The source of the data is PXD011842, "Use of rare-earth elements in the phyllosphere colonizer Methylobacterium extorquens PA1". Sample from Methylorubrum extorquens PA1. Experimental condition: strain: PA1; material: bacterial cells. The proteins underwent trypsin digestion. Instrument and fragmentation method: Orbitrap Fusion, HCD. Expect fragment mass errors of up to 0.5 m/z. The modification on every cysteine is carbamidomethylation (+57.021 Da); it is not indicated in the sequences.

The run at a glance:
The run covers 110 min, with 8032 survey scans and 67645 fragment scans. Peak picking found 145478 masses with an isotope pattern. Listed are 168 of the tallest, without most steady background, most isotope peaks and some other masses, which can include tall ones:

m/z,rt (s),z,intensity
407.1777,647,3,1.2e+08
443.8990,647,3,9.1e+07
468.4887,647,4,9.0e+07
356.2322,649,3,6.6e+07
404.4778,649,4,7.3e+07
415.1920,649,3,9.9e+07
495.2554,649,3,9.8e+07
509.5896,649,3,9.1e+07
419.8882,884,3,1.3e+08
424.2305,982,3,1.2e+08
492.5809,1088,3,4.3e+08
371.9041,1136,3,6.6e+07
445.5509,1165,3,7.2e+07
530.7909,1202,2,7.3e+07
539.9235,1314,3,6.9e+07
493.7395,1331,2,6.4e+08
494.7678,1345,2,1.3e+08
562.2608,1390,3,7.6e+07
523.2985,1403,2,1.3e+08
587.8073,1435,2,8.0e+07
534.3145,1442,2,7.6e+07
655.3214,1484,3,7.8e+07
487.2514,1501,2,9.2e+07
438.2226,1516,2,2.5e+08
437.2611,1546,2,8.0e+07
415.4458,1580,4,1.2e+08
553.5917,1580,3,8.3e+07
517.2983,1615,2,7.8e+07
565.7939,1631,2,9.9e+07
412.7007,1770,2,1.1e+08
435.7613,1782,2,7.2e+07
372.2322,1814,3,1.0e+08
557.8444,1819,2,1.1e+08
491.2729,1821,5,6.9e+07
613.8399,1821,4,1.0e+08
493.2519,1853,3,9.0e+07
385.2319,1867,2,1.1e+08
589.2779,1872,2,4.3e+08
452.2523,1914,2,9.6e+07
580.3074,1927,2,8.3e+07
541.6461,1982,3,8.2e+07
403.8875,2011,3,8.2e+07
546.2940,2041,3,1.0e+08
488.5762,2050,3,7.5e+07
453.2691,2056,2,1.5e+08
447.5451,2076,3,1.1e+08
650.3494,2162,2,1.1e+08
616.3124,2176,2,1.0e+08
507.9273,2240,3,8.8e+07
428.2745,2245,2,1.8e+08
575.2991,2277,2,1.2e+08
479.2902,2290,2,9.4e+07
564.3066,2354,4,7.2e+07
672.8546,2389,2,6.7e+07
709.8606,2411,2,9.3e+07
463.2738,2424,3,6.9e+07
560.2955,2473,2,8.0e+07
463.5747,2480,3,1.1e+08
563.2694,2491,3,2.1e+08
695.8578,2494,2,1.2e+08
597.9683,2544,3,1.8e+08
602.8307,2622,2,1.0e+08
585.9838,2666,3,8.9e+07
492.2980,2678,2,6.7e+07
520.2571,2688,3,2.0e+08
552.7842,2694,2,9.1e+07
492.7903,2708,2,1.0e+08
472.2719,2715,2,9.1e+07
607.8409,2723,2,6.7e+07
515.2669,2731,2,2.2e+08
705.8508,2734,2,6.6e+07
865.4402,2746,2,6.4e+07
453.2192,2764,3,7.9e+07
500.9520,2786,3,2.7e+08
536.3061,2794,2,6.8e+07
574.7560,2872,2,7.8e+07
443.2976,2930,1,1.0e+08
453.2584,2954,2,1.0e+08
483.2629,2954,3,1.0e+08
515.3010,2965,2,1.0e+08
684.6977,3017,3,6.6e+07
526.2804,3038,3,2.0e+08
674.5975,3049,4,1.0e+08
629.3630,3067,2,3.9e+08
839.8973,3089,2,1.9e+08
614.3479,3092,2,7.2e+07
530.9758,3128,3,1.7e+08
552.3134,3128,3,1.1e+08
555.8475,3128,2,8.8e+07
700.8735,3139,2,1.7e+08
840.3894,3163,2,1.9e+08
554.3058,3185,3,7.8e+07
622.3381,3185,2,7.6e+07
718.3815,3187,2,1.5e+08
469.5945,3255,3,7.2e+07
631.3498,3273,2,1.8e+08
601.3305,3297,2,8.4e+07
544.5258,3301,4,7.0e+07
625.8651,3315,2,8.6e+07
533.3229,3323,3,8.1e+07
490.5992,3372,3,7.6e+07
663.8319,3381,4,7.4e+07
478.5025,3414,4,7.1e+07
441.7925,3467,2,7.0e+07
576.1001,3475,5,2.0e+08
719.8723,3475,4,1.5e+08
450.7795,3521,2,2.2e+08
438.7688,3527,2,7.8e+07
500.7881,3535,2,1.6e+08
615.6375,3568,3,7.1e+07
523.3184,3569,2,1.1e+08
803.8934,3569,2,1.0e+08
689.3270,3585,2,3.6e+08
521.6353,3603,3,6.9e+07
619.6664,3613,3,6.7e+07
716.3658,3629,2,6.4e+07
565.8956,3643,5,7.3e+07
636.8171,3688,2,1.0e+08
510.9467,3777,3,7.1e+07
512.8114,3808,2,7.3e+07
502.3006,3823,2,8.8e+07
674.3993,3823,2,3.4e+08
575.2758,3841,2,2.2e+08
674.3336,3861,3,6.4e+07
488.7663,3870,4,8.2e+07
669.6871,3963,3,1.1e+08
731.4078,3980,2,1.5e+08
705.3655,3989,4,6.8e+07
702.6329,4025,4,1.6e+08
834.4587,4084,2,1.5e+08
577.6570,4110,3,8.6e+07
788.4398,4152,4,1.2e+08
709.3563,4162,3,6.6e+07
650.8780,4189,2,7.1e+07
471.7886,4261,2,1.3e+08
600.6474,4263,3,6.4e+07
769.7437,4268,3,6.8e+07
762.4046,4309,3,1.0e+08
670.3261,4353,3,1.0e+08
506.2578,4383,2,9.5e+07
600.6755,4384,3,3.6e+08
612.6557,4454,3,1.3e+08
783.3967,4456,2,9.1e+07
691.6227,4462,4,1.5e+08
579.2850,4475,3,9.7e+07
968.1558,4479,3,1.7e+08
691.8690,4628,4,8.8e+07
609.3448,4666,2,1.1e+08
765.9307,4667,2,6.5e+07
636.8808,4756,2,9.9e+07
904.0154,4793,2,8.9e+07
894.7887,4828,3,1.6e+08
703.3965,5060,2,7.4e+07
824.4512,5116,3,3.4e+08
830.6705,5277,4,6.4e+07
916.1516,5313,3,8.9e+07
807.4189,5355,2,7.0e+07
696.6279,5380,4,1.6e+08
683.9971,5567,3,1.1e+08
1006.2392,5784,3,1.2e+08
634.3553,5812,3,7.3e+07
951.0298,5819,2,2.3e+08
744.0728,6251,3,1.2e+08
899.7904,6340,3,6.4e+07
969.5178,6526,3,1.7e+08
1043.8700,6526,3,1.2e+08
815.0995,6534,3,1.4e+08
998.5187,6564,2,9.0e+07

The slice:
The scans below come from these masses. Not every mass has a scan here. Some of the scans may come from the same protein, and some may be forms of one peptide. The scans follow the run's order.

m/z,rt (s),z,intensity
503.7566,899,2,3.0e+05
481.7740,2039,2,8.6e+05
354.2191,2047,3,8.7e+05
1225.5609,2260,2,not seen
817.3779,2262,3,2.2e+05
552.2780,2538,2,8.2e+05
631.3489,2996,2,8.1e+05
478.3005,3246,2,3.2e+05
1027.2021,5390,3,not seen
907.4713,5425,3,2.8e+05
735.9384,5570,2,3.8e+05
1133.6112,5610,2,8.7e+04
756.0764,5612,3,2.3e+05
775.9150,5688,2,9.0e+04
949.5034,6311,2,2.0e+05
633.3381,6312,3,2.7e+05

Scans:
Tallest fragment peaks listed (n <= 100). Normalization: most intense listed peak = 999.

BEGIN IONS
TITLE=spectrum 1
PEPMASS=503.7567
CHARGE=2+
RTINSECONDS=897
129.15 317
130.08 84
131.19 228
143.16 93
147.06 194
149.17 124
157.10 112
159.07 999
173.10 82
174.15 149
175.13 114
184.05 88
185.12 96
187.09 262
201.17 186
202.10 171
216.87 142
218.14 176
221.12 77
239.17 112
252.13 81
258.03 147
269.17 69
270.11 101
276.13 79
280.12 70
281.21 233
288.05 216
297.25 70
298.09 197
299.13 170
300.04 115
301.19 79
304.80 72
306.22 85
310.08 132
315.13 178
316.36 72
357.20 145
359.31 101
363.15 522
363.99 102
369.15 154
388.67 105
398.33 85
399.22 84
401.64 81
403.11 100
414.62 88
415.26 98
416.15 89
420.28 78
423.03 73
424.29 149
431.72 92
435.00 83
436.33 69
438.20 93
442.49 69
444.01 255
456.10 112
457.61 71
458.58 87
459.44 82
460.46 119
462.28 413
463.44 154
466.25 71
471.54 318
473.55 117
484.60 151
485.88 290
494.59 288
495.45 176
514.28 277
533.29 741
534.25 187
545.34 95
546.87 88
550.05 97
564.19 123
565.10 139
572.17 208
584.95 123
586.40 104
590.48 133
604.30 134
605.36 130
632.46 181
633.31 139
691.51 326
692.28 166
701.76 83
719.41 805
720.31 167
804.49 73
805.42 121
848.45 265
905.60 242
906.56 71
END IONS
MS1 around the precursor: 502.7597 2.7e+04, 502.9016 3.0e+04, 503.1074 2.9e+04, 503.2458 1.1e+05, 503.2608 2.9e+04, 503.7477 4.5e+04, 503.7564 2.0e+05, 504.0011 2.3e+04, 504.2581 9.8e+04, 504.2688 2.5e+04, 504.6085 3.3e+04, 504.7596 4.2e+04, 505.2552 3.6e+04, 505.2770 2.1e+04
Peptide matches:
1. TGESVAVSEK - near certain
From: Integration host factor subunit beta (ihfB, A0A1P8QLS1, Methylorubrum extorquens)
Peak labels: y1-H2O = 129.15, y1 = 147.06, b2 = 159.07, b3-H2O = 270.11, y2 = 276.13, b3 = 288.05, b4-H2O = 357.20, y3 = 363.15, y3 M+1 = 363.99, y4 = 462.28, y4 M+1 = 463.44, y5 = 533.29, y5 M+1 = 534.25, b6 = 545.34, y6 = 632.46, y7 = 719.41, y7 M+1 = 720.31, y8 = 848.45, y9 = 905.60, y9 M+1 = 906.56

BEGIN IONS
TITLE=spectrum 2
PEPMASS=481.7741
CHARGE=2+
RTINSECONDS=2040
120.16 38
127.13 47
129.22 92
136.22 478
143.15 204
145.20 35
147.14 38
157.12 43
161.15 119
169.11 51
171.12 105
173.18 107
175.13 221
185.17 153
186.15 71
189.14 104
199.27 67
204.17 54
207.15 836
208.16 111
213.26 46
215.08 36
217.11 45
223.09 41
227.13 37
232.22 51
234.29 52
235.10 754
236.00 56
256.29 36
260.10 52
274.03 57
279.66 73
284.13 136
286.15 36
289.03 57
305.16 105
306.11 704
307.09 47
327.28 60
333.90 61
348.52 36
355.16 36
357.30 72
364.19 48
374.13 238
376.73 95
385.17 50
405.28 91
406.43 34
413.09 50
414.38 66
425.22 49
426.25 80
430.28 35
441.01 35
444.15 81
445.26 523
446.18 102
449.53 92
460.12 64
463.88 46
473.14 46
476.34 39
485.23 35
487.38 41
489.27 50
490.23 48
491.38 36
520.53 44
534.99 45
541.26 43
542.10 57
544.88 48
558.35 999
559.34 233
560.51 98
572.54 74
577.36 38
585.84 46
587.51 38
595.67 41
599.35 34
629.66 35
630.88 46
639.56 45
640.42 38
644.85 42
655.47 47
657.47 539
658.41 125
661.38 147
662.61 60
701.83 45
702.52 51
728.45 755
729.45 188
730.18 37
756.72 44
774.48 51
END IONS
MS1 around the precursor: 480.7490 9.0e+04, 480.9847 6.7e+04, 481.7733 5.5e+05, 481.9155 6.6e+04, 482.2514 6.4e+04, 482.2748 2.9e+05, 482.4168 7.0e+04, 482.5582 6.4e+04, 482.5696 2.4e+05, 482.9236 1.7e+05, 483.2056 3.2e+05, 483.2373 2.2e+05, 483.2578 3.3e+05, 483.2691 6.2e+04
Peptide matches:
1. AYAVLAAQR - near certain
From: tRNA threonylcarbamoyladenosine biosynthesis protein TsaE (tsaE, A0AAX3WDT5, Methylorubrum extorquens)
Peak labels: Imm-Y = 136.22, y1-H2O = 157.12, y1 = 175.13, a2 = 207.15, b2-H2O = 217.11, b2 = 235.10, y2-NH3 = 286.15, b3 = 306.11, y3 = 374.13, b4 = 405.28, b4 M+1 = 406.43, y4 = 445.26, y4 M+1 = 446.18, y5-NH3 = 541.26, y5 = 558.35, y5 M+1 = 559.34, y6 = 657.47, y6 M+1 = 658.41, y7 = 728.45, y7 M+1 = 729.45

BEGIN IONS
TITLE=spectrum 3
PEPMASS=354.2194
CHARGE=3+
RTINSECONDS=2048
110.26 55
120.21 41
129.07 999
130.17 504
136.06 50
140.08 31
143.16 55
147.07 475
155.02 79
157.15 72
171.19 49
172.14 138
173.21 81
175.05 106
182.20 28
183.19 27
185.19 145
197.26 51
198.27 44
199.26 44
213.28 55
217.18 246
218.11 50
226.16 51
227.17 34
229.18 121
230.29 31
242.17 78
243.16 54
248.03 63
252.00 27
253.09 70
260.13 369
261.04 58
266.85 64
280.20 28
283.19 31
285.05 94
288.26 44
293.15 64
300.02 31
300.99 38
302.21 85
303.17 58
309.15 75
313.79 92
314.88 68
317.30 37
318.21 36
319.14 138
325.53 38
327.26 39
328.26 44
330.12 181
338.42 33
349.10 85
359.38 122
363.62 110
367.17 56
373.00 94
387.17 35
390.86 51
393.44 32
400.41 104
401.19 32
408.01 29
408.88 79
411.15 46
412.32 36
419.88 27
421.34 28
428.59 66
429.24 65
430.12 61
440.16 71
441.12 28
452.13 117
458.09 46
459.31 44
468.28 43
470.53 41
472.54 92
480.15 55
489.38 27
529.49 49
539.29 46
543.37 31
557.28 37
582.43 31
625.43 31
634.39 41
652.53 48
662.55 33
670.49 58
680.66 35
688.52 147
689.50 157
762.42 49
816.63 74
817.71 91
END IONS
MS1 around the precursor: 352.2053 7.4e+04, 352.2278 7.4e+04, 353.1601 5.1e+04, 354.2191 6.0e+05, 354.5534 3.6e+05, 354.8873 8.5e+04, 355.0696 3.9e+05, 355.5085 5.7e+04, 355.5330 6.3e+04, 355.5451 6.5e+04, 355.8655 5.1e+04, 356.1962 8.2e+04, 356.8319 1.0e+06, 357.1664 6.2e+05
Peptide matches:
1. MIKSELVLK - near certain
From: Integration host factor subunit beta (ihfB, A0A1P8QLS1, Methylorubrum extorquens)
Peak labels: y1-H2O = 129.07, y1 = 147.07, a2 = 217.18, y2 = 260.13, y3 = 359.38, b3 = 373.00, y4 = 472.54, y6 = 688.52, y7 = 816.63

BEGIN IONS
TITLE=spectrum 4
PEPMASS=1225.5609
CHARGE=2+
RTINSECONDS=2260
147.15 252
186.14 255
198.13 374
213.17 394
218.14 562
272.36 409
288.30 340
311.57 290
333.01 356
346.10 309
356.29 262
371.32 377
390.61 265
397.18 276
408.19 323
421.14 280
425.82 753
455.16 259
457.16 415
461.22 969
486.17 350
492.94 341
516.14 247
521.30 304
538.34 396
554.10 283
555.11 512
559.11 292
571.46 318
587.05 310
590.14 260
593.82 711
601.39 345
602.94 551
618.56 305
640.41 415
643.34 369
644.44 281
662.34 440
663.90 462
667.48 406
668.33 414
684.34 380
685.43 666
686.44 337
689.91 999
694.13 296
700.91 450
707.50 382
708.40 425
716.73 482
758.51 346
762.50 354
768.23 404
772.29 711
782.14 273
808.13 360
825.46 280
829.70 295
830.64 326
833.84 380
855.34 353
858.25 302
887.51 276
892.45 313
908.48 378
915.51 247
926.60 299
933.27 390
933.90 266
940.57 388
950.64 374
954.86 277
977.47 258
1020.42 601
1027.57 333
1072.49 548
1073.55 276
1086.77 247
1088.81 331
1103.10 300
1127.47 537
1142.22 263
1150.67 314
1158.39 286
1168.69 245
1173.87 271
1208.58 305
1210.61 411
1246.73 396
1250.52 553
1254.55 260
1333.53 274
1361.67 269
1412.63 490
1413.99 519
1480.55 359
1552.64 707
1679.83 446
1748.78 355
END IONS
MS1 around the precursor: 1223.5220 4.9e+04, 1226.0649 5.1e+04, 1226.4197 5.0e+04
Peptide matches:
1. LVGQSAQSGAATETESDEVEAGDAK - near certain
From: Chemotaxis protein CheA (Mchl_1809, B7KUG7, Methylorubrum extorquens)
Peak labels: y1 = 147.15, b2 = 213.17, y2 = 218.14, y5 = 461.22, y6 = 590.14, b7 = 684.34, y9 = 933.27, y10 = 1020.42, y12 = 1250.52, b15-H2O = 1412.63, y14 = 1480.55, y17 = 1679.83

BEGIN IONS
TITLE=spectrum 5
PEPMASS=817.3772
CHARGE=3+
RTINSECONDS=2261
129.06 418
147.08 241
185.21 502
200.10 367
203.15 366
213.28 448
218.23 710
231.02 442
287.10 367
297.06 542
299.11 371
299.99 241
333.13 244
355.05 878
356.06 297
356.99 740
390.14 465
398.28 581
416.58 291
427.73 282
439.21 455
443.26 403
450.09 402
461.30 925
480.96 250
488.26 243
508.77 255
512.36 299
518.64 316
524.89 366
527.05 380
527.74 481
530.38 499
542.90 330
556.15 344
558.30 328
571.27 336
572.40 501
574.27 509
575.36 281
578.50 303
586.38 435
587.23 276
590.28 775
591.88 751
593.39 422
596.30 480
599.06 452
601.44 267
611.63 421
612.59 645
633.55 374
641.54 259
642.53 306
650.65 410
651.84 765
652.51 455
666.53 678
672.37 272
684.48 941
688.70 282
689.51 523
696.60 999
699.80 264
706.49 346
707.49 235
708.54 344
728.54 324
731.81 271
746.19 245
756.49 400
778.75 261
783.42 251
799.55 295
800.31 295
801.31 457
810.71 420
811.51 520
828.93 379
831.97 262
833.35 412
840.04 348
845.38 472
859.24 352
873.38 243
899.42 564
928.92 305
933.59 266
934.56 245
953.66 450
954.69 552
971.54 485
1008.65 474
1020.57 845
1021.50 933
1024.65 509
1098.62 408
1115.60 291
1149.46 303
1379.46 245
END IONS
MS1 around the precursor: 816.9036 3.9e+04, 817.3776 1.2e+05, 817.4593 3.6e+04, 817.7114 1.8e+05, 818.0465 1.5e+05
Same neutral mass as scan 4, at another charge and at about the same time. Recurring here: that scan's b2, b7, y1, y2, y5, y6, y9 and y10.
Peptide matches:
1. LVGQSAQSGAATETESDEVEAGDAK - near certain
From: Chemotaxis protein CheA (Mchl_1809, B7KUG7, Methylorubrum extorquens)
Peak labels: y1 = 147.08, a2 = 185.21, b2 = 213.28, y2 = 218.23, y3 = 333.13, y4 = 390.14, b4 = 398.28, y5 = 461.30, y6 = 590.28, y7-NH3 = 672.37, b7 = 684.48, y7 = 689.51, y9 = 933.59, y10 = 1020.57, y11 = 1149.46

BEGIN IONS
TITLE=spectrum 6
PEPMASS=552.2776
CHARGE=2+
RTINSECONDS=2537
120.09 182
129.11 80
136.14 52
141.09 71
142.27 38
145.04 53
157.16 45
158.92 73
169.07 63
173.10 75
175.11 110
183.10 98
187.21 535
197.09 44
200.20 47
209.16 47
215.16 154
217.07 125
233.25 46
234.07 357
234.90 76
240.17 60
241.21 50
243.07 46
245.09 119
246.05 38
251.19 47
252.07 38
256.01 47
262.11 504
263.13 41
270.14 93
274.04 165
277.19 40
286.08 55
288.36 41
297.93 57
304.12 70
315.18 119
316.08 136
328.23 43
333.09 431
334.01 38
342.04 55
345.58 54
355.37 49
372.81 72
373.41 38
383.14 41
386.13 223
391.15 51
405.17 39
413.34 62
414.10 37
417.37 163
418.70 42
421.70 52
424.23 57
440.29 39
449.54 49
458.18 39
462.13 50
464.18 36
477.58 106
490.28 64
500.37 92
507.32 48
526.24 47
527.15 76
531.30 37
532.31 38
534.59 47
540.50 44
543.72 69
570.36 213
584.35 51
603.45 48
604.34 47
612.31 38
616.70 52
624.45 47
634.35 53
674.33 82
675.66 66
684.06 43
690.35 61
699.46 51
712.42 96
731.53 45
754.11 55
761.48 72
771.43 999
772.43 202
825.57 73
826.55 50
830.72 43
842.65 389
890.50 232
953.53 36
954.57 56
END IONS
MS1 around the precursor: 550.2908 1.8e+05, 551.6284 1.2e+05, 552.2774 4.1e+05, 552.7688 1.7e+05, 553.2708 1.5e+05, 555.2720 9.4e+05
Peptide matches:
1. NFAPAADIER - near certain
From: Chemotaxis protein CheA (Mchl_1809, B7KUG7, Methylorubrum extorquens)
Peak labels: Imm-F = 120.09, y1 = 175.11, a2 = 234.07, b2-NH3 = 245.09, b2 = 262.11, y2 = 304.12, b3-H2O = 315.18, b3-NH3 = 316.08, b3 = 333.09, y7^2 = 386.13, y3 = 417.37, y4 = 532.31, y6 = 674.33, y7 = 771.43, y7 M+1 = 772.43, y8 = 842.65

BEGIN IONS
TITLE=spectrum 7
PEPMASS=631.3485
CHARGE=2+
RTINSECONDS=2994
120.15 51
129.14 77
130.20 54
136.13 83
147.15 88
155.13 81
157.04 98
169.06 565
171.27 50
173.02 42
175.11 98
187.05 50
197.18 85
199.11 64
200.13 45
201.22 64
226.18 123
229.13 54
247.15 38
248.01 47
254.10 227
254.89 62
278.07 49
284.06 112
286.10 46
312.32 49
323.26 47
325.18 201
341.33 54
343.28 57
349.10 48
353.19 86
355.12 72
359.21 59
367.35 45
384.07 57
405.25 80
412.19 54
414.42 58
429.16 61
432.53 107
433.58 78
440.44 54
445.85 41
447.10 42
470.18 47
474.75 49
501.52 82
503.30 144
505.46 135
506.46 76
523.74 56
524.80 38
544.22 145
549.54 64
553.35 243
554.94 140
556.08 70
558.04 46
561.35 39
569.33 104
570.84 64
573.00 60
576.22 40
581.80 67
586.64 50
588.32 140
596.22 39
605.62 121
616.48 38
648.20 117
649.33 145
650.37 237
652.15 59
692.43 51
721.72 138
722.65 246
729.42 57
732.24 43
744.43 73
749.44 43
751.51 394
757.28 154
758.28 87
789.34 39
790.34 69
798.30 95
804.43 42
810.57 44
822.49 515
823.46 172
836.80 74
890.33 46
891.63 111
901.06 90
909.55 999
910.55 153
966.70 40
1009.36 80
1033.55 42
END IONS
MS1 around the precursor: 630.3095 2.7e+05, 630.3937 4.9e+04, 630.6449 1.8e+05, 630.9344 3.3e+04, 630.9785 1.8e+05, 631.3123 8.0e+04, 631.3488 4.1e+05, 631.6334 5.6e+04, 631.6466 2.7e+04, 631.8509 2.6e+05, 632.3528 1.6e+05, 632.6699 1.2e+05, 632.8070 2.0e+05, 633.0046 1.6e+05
Peptide matches:
1. VGPVSATFAGTVR - near certain
From: Putative carbon monoxide dehydrogenase accessory protein CoxG (TK0001_4827, A0A2N9AVS7, Methylorubrum extorquens)
Peak labels: Imm-F = 120.15, a2 = 129.14, b2 = 157.04, y1 = 175.11, a3 = 226.18, b3 = 254.10, a4 = 325.18, b4 = 353.19, y5 = 503.30, y11^2 = 553.35, y6 = 650.37, y7 = 751.51, y8-H2O = 804.43, y8 = 822.49, y8 M+1 = 823.46, y9 = 909.55, y9 M+1 = 910.55

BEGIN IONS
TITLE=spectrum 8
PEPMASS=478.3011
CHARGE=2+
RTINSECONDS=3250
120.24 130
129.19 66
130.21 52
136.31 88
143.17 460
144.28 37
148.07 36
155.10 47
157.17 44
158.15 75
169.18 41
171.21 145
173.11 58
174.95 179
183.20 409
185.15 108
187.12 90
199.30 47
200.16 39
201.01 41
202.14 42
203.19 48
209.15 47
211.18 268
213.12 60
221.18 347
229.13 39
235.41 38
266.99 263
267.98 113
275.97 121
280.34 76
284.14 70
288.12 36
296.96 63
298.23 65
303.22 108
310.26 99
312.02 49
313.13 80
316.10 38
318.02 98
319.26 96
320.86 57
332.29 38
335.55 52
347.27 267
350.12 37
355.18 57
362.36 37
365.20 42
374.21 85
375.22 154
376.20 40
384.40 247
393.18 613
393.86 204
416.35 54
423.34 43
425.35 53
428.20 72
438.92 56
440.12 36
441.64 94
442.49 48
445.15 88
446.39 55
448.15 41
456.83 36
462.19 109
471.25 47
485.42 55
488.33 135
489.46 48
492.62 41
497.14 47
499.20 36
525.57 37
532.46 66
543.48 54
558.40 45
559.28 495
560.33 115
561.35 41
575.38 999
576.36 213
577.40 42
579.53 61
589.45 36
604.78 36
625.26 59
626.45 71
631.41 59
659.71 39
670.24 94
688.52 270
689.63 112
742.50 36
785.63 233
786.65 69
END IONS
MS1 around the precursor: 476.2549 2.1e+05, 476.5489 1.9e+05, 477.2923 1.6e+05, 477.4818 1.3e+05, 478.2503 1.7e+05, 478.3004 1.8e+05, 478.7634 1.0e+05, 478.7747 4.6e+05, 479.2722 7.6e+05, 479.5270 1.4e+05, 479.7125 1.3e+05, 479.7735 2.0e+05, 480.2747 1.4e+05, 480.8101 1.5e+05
Peptide matches:
1. AVPLSLVTR - near certain
From: Chemotaxis protein CheA (Mchl_1809, B7KUG7, Methylorubrum extorquens)
Peak labels: a2 = 143.17, b2 = 171.21, y1 = 174.95, y2 = 275.97, y3 = 375.22, y3 M+1 = 376.20, y7^2 = 393.18, y4 = 488.33, y4 M+1 = 489.46, y5 = 575.38, y5 M+1 = 576.36, y6 = 688.52, y6 M+1 = 689.63, y7 = 785.63, y7 M+1 = 786.65

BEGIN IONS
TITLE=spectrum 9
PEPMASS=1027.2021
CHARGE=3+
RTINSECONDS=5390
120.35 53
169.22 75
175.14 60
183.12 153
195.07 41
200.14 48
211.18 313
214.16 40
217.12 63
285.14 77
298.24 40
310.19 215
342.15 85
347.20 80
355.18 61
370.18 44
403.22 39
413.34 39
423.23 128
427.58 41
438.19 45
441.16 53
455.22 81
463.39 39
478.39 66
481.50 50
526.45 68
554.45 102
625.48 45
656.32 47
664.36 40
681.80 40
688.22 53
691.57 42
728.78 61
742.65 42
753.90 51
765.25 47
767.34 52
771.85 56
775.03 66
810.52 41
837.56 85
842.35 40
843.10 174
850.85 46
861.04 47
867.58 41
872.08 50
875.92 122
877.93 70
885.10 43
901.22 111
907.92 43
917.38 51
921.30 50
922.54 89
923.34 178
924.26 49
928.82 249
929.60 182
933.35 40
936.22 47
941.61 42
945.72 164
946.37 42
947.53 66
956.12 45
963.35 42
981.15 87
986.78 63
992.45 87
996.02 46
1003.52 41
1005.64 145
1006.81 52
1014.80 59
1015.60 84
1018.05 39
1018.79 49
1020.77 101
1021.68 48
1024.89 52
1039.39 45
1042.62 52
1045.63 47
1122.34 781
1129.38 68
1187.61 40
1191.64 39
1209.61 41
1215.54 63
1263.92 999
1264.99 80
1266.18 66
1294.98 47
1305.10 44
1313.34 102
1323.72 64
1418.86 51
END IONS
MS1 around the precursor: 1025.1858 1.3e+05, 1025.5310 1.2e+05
Peptide matches:
1. LMPLVPADPSVPIRSEGNQALVVFSDGDR - very likely
From: Chemotaxis protein CheA (Mchl_1809, B7KUG7, Methylorubrum extorquens)
Peak labels: y1 = 175.14, a2 = 217.12, b3 = 342.15, y3 = 347.20, b4 = 455.22, b5 = 554.45, y14^2 = 753.90, b8 = 837.56, b16-H2O^2 or y24^3 = 843.10, y16^2 or y25^3 = 875.92, y17-H2O^2 or y17-NH3^2 = 923.34, b19-H2O^2 = 992.45, b10-H2O = 1003.52, y21^2 = 1122.34, y24^2 = 1263.92, y25^2 = 1313.34

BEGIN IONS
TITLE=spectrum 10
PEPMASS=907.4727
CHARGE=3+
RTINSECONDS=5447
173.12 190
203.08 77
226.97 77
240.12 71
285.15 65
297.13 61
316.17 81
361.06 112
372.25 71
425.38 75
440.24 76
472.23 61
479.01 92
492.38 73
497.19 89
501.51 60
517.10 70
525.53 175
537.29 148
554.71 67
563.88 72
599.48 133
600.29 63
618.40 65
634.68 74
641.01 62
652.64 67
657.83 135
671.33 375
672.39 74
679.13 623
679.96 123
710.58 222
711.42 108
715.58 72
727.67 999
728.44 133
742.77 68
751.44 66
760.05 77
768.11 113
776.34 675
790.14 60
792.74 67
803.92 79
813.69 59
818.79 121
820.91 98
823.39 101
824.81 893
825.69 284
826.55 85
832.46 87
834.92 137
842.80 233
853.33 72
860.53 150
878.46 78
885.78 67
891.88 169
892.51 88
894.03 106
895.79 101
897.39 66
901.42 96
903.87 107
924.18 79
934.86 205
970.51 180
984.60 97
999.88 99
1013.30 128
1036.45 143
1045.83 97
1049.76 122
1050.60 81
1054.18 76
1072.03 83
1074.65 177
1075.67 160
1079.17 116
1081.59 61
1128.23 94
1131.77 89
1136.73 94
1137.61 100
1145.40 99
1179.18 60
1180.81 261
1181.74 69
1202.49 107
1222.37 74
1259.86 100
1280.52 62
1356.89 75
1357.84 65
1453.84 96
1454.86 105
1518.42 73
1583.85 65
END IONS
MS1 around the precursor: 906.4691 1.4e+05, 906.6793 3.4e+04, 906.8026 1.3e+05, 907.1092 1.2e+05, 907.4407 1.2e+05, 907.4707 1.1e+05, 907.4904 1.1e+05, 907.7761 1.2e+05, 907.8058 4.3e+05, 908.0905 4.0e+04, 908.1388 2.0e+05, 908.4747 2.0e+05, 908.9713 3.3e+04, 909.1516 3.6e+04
Peptide matches:
1. MASDESPAAAAAPPPPPLPELPPIVER - very likely
From: Chemotaxis protein CheA (Mchl_1809, B7KUG7, Methylorubrum extorquens)
Peak labels: b2 = 203.08, y9^2 = 525.53, y12^2 = 679.13, y6 = 710.58, y6 M+1 = 711.42, y13^2 = 727.67, y14^2 = 776.34, y7 = 823.39, y15^2 = 824.81, y17^2 = 895.79, precursor-H2O^3 = 901.42, y9 = 1049.76, y11 or y25^2 = 1259.86, y12 = 1356.89, y12 M+1 = 1357.84, y13 = 1453.84, y13 M+1 = 1454.86

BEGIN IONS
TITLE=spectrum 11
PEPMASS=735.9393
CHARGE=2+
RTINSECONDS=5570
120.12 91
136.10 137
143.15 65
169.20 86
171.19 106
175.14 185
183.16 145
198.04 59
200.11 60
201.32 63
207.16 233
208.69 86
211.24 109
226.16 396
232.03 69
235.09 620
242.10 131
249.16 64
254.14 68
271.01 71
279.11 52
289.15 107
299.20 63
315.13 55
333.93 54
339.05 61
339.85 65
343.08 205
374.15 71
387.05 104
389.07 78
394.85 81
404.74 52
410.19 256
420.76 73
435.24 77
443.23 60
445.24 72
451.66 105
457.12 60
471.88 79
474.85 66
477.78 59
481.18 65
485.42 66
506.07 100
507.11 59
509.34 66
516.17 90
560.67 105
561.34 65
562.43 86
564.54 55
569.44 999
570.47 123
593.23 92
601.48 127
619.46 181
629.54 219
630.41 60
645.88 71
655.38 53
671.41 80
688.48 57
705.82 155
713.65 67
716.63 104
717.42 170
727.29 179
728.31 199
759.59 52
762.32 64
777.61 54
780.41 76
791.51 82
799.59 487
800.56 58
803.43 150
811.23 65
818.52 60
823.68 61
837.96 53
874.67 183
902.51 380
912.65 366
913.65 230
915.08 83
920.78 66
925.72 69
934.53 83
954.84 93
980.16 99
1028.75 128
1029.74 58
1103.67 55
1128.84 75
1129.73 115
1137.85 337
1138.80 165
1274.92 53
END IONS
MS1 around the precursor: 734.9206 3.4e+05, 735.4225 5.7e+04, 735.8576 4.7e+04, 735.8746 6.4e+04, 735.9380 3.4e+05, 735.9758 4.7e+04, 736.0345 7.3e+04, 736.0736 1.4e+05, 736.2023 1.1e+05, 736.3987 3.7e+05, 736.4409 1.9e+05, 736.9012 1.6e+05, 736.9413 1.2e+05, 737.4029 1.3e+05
Peptide matches:
1. YAVPQIAVLELVR - near certain
From: Chemotaxis protein CheA (Mchl_1809, B7KUG7, Methylorubrum extorquens)
Peak labels: y1 = 175.14, a2 = 207.16, b2 = 235.09, y4 = 516.17, y10^2 = 569.44, y5 = 629.54, y5 M+1 = 630.41, b6-NH3 = 655.38, precursor-H2O^2 = 727.29, y6 = 728.31, y7 = 799.59, y7 M+1 = 800.56, y8 = 912.65, y8 M+1 = 913.65, y10 = 1137.85, y10 M+1 = 1138.80

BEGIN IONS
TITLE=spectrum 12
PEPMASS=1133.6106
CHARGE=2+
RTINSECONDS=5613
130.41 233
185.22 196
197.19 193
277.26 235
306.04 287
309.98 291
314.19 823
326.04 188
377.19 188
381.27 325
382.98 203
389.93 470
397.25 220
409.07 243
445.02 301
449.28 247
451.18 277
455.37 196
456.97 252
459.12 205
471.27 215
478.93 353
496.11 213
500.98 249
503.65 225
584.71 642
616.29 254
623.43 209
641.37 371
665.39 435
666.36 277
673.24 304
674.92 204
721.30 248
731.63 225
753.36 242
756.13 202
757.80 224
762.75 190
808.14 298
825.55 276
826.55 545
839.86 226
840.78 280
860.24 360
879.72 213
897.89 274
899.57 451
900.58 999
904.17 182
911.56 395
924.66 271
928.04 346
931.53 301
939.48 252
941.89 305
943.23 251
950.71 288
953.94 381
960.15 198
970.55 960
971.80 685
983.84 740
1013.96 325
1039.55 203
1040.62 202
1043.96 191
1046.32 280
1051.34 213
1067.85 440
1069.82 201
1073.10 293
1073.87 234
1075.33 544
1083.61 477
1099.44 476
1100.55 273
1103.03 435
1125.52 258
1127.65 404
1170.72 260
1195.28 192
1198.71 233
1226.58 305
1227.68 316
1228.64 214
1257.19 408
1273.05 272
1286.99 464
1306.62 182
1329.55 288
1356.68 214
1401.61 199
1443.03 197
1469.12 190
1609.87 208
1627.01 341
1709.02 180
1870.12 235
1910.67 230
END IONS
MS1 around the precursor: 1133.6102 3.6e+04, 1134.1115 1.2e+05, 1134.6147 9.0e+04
Peptide matches:
1. LAEMPVIALTGTVAPDAIEQAR - near certain
From: Chemotaxis protein CheA (Mchl_1809, B7KUG7, Methylorubrum extorquens)
Peak labels: b2 = 185.22, b3 = 314.19, b4 = 445.02, y5 = 616.29, b6-H2O = 623.43, b6 = 641.37, b8 = 825.55, y8 = 899.57, y18^2 = 911.56, y9 = 970.55, b10 = 1039.55, y10 = 1069.82, y11 = 1170.72, y12 = 1227.68, y12 M+1 = 1228.64

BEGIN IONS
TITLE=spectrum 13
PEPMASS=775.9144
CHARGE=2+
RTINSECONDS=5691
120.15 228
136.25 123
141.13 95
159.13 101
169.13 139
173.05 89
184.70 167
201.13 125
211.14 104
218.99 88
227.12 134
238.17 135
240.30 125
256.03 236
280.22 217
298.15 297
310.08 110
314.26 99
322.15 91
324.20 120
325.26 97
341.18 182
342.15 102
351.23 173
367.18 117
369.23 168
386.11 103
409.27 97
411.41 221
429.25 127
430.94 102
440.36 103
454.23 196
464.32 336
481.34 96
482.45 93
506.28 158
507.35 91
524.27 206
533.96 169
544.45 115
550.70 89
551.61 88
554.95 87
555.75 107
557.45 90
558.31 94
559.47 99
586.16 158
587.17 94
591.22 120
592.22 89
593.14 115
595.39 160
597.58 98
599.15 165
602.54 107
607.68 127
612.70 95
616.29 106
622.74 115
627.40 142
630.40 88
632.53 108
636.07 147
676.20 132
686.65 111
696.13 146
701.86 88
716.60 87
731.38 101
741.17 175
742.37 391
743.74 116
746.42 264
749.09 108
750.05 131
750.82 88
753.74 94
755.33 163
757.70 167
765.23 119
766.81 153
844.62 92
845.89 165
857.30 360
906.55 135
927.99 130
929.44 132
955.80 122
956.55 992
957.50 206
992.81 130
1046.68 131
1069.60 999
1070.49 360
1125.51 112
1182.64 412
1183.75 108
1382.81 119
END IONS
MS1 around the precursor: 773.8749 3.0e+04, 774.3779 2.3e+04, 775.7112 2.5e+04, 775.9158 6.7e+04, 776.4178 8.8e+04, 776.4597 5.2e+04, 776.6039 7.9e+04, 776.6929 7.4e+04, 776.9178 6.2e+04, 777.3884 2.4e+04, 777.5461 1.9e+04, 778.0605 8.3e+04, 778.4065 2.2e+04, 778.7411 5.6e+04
Peptide matches:
1. APSLLLVDDSAFFR - near certain
From: Chemotaxis protein CheA (Mchl_1809, B7KUG7, Methylorubrum extorquens)
Peak labels: Imm-F = 120.15, a2 = 141.13, b2 = 169.13, b3-H2O = 238.17, b3 = 256.03, y2 = 322.15, a4 = 341.18, b4-H2O = 351.23, b4 = 369.23, y7^2 = 429.25, b5-H2O = 464.32, b6 = 595.39, y5 = 627.40, y6 = 742.37, y7 = 857.30, b9-H2O = 906.55, y8 = 956.55, y8 M+1 = 957.50, y9 = 1069.60, y9 M+1 = 1070.49, y10 = 1182.64, y10 M+1 = 1183.75, y12 = 1382.81

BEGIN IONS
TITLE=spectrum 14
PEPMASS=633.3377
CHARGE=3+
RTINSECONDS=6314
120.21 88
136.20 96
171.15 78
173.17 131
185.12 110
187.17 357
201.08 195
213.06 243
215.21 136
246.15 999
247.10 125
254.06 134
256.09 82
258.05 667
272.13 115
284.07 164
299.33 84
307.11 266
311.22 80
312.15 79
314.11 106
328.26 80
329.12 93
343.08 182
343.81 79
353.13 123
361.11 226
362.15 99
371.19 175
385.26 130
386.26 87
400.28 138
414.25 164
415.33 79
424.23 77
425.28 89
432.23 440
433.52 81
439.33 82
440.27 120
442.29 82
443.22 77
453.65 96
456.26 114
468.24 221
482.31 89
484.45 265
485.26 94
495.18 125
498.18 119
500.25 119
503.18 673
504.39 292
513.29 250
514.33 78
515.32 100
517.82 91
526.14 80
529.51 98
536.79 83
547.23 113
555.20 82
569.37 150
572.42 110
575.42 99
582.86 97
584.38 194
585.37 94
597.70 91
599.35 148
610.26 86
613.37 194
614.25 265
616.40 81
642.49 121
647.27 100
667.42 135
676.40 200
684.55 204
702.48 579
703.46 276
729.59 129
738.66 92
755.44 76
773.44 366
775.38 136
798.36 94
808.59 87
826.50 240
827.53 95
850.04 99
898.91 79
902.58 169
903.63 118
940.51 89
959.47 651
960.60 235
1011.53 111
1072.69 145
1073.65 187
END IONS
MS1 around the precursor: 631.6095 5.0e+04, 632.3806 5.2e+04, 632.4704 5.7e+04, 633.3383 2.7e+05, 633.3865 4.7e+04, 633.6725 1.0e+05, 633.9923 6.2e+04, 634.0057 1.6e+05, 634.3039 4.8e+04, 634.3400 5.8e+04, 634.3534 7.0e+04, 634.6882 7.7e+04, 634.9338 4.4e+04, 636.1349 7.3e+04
Peptide matches:
1. SGLLAALAEIGEAAQAADAR - near certain
From: Chemotaxis protein CheA (Mchl_1809, B7KUG7, Methylorubrum extorquens)
Peak labels: y2 = 246.15, b3 = 258.05, y3 = 361.11, b4 = 371.19, y4-H2O or a5 = 414.25, b5-H2O = 424.23, y4 = 432.23, b5 = 442.29, y5 = 503.18, b6 = 513.29, b6 M+1 = 514.33, y11^2 = 536.79, y6-NH3 = 614.25, y7 = 702.48, y7 M+1 = 703.46, y8 = 773.44, b9 = 826.50, b9 M+1 = 827.53, y9 = 902.58, y9 M+1 = 903.63, y10 = 959.47, y10 M+1 = 960.60

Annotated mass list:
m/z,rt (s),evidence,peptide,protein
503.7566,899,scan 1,TGESVAVSEK,ihfB
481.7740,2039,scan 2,AYAVLAAQR,tsaE
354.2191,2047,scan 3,MIKSELVLK,ihfB
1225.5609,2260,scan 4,LVGQSAQSGAATETESDEVEAGDAK,Chemotaxis protein CheA (B7KUG7)
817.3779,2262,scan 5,LVGQSAQSGAATETESDEVEAGDAK,Chemotaxis protein CheA (B7KUG7)
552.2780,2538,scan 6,NFAPAADIER,Chemotaxis protein CheA (B7KUG7)
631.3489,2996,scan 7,VGPVSATFAGTVR,Putative carbon monoxide dehydrogenase accessory protein CoxG (A0A2N9AVS7)
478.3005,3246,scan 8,AVPLSLVTR,Chemotaxis protein CheA (B7KUG7)
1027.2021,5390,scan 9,LMPLVPADPSVPIRSEGNQALVVFSDGDR,Chemotaxis protein CheA (B7KUG7)
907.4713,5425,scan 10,MASDESPAAAAAPPPPPLPELPPIVER,Chemotaxis protein CheA (B7KUG7)
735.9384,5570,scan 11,YAVPQIAVLELVR,Chemotaxis protein CheA (B7KUG7)
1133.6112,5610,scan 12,LAEMPVIALTGTVAPDAIEQAR,Chemotaxis protein CheA (B7KUG7)
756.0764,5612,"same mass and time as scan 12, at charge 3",LAEMPVIALTGTVAPDAIEQAR,Chemotaxis protein CheA (B7KUG7)
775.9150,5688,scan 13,APSLLLVDDSAFFR,Chemotaxis protein CheA (B7KUG7)
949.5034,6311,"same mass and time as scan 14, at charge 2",SGLLAALAEIGEAAQAADAR,Chemotaxis protein CheA (B7KUG7)
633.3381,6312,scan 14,SGLLAALAEIGEAAQAADAR,Chemotaxis protein CheA (B7KUG7)

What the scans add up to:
- Scans 1 and 3: 2 peptides of Integration host factor subunit beta (ihfB, A0A1P8QLS1, Methylorubrum extorquens). These scans cover residues 1-9 and 66-75 of its 102 residues.
- Scans 4, 5, 6, 8, 9, 10, 11, 12, 13 and 14: 9 peptides of Chemotaxis protein CheA (Mchl_1809, B7KUG7, Methylorubrum extorquens). These scans cover residues 121-147, 403-412, 492-504, 620-644, 659-667, 691-719, 785-798, 859-880 and 894-913 of its 916 residues.